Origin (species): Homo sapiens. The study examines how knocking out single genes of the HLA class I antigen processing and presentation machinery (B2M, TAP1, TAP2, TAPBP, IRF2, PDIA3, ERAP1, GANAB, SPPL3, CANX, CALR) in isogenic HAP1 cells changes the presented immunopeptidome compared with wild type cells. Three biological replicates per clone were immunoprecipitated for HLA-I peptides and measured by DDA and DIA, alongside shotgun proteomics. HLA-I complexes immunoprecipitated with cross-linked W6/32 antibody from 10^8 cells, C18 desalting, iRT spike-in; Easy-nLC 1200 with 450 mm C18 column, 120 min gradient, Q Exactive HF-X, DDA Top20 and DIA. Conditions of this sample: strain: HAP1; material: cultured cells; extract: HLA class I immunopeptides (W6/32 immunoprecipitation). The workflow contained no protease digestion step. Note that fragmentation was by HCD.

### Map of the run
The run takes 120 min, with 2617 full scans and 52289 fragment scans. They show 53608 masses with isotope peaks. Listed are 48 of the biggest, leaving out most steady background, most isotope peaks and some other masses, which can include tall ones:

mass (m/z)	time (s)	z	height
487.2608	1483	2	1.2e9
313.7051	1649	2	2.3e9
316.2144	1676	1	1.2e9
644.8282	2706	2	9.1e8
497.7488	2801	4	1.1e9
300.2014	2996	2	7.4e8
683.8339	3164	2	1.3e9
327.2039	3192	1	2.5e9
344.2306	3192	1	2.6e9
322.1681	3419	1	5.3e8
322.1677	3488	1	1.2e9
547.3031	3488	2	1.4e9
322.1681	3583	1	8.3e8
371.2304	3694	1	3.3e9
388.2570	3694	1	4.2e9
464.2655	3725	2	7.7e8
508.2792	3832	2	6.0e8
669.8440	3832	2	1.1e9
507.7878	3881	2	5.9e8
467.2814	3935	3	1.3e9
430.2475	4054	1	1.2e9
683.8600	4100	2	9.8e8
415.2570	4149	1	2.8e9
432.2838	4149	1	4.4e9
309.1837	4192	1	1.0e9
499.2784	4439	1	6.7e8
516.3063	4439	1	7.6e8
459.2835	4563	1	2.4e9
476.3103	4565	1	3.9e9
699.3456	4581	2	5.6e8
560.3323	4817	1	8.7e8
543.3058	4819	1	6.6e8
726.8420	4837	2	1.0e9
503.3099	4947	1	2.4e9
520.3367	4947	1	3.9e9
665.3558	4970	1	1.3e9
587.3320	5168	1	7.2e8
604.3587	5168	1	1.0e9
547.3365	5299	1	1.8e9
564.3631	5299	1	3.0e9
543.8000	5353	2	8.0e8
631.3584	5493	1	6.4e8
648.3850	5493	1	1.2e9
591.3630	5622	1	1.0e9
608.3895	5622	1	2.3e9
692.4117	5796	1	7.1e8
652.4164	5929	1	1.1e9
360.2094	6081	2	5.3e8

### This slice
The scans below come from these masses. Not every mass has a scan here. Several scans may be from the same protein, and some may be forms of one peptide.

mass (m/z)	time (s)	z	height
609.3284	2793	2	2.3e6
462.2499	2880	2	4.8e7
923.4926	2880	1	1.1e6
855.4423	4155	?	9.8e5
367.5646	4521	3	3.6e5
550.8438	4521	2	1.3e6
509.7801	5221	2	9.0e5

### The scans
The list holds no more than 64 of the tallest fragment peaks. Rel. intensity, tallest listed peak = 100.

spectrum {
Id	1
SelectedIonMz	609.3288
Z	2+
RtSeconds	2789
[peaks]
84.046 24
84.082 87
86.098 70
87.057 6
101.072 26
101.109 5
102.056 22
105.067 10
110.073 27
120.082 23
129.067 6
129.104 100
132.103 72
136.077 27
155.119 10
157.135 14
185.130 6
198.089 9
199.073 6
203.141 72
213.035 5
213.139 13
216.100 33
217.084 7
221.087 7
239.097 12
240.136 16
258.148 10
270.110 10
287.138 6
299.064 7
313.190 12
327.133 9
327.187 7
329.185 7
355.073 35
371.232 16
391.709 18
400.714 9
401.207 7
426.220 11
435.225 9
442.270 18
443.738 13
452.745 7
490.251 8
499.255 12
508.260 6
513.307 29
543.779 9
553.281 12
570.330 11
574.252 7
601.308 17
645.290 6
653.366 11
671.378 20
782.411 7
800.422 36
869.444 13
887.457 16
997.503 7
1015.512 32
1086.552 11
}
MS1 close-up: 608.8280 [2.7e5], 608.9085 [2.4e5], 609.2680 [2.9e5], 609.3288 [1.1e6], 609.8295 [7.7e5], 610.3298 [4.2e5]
Top hit: KELAAGTESQAL - 99%
Protein: Kinetochore-associated protein NSL1 homolog (NSL1, Q96IY1)
Fragment annotation:
| m/z | ion |
|---|---|
| 84.046 | imm. E-H2O |
| 84.082 | imm. K-NH3 |
| 86.098 | imm. L/I |
| 101.072 | imm. Q |
| 101.109 | a1 |
| 102.056 | imm. E |
| 129.067 | internal AG |
| 132.103 | y1 |
| 185.130 | y2-H2O |
| 198.089 | internal SQ-H2O |
| 199.073 | internal ES-H2O |
| 203.141 | y2 |
| 216.100 | internal SQ |
| 217.084 | internal ES |
| 240.136 | b2-H2O |
| 258.148 | b2 |
| 287.138 | internal SQA |
| 313.190 | y3-H2O |
| 327.187 | b7-H2O^2 |
| 371.232 | b3 |
| 391.709 | b8-H2O^2 |
| 400.714 | b8^2 |
| 401.207 | y4-NH3 |
| 435.225 | b9-H2O^2 |
| 442.270 | b4 |
| 499.255 | b10-H2O^2 |
| 508.260 | b10^2 |
| 513.307 | b5 |
| 543.779 | b11^2 |
| 570.330 | b6 |
| 653.366 | b7-H2O |
| 671.378 | b7 |
| 782.411 | b8-H2O |
| 800.422 | b8 |
| 869.444 | b9-H2O |
| 887.457 | b9 |
| 997.503 | b10-H2O |
| 1015.512 | b10 |
| 1086.552 | b11 |

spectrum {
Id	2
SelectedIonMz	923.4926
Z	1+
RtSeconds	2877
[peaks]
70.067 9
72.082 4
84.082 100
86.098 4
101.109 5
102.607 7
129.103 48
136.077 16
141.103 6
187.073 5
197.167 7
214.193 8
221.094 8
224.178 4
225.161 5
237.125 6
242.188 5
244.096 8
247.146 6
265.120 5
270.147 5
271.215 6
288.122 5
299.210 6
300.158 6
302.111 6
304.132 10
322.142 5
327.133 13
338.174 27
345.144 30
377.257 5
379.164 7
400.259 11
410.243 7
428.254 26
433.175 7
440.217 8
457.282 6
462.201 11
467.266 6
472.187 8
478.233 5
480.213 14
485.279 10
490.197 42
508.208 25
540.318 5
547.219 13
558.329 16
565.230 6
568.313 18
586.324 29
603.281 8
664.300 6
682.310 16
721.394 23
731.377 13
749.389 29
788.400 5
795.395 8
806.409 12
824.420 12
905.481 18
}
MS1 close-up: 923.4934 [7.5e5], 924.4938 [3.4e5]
Top hit: KIGEGTYGV - 99%
Protein: Cyclin-dependent kinase 1 (CDK1, P06493) (or a close relative)
Fragment annotation:
| m/z | ion |
|---|---|
| 72.082 | imm. V |
| 84.082 | imm. K-NH3 |
| 86.098 | imm. L/I |
| 101.109 | a1 |
| 136.077 | imm. Y |
| 214.193 | a2 |
| 242.188 | b2 |
| 244.096 | internal GEG |
| 271.215 | a3 |
| 288.122 | internal EGT |
| 299.210 | b3 |
| 300.158 | internal IGE |
| 304.132 | internal GTY-H2O |
| 322.142 | internal GTY |
| 338.174 | y3 |
| 345.144 | internal GEGT |
| 379.164 | internal GTYG |
| 400.259 | a4 |
| 410.243 | b4-H2O |
| 428.254 | b4 |
| 457.282 | a5 |
| 467.266 | b5-H2O |
| 478.233 | y5-H2O |
| 485.279 | b5 |
| 558.329 | a6 |
| 568.313 | b6-H2O |
| 586.324 | b6 |
| 664.300 | y7-H2O |
| 682.310 | y7 |
| 721.394 | a7 |
| 731.377 | b7-H2O |
| 749.389 | b7 |
| 788.400 | b8-H2O |
| 795.395 | y8 |
| 806.409 | b8 |
| 905.481 | prec-H2O |

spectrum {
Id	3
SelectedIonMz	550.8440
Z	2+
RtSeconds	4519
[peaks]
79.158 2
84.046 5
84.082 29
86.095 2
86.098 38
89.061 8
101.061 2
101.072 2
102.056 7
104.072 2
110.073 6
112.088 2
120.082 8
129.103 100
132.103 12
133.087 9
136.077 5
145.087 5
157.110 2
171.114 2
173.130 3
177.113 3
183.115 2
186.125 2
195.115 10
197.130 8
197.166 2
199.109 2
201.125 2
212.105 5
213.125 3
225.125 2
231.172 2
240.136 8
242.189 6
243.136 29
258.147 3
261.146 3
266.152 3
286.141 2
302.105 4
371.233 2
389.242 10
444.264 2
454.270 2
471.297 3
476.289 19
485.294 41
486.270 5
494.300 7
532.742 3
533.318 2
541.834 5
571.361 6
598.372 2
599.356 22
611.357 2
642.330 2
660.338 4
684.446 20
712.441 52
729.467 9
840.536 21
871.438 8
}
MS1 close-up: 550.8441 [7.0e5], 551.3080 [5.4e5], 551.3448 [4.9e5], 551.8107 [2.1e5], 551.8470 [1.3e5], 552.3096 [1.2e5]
Top hit: REISLLKEL - 99%
Protein: Cyclin-dependent kinase 1 (CDK1, P06493) (or a close relative)
Fragment annotation:
| m/z | ion |
|---|---|
| 84.046 | imm. E-H2O |
| 84.082 | imm. K-NH3 |
| 86.098 | imm. L/I |
| 102.056 | imm. E |
| 112.088 | imm. R-NH3 |
| 132.103 | y1 |
| 173.130 | internal IS-CO |
| 183.115 | internal IS-H2O |
| 201.125 | internal IS |
| 240.136 | internal KE-H2O |
| 242.189 | internal LK |
| 243.136 | y2-H2O |
| 258.147 | internal KE |
| 261.146 | y2 |
| 371.233 | y3-H2O |
| 389.242 | y3 |
| 476.289 | b8-H2O^2 |
| 485.294 | b8^2 |
| 486.270 | b4 |
| 541.834 | prec-H2O^2 |
| 571.361 | a5 |
| 599.356 | b5 |
| 684.446 | a6 |
| 712.441 | b6 |
| 840.536 | b7 |

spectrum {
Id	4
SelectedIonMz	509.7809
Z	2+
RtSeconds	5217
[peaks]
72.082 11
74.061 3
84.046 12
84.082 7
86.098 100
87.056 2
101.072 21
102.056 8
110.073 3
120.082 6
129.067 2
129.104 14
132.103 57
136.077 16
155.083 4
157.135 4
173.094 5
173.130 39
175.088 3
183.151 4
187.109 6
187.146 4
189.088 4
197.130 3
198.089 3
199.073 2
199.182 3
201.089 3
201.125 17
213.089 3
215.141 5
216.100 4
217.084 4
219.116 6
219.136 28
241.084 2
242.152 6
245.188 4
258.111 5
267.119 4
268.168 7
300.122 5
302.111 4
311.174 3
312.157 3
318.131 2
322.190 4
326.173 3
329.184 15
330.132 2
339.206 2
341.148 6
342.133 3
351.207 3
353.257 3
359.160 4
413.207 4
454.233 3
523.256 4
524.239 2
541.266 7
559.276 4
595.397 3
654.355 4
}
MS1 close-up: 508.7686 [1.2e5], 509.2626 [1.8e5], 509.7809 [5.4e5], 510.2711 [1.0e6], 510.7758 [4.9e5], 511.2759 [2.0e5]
Top hit: SLQETIQSL - 85%
Protein: Transmembrane protein 214 (TMEM214, Q6NUQ4)
Fragment annotation:
| m/z | ion |
|---|---|
| 74.061 | imm. T |
| 84.046 | imm. E-H2O |
| 86.098 | imm. L/I |
| 101.072 | imm. Q |
| 102.056 | imm. E |
| 132.103 | y1 |
| 173.130 | a2 |
| 187.146 | internal TI-CO |
| 197.130 | internal TI-H2O |
| 198.089 | internal QS-H2O |
| 201.125 | b2 |
| 215.141 | internal TI |
| 216.100 | internal QS |
| 219.136 | y2 |
| 242.152 | internal LQ |
| 258.111 | internal QE |
| 311.174 | b3-H2O |
| 312.157 | b3-NH3 |
| 329.184 | b3 |
| 341.148 | internal QET-H2O |
| 359.160 | internal QET |
| 541.266 | b5-H2O |
| 559.276 | b5 |
| 654.355 | b6-H2O |

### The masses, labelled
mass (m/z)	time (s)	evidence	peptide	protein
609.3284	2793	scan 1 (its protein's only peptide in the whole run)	KELAAGTESQAL	NSL1 (rests on one peptide)
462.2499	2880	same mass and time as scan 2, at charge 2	KIGEGTYGV	CDK1 (or a close relative)
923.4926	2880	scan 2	KIGEGTYGV	CDK1 (or a close relative)
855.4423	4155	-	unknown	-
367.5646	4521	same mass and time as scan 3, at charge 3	REISLLKEL	CDK1 (or a close relative)
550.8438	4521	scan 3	REISLLKEL	CDK1 (or a close relative)
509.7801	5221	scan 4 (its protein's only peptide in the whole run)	SLQETIQSL	TMEM214 (rests on one peptide)

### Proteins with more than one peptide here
- Scans 2 and 3: 2 peptides of Cyclin-dependent kinase 1 (CDK1, P06493). These scans cover residues 9-17 and 50-58 of its 297 residues. Each could also come from a close relative.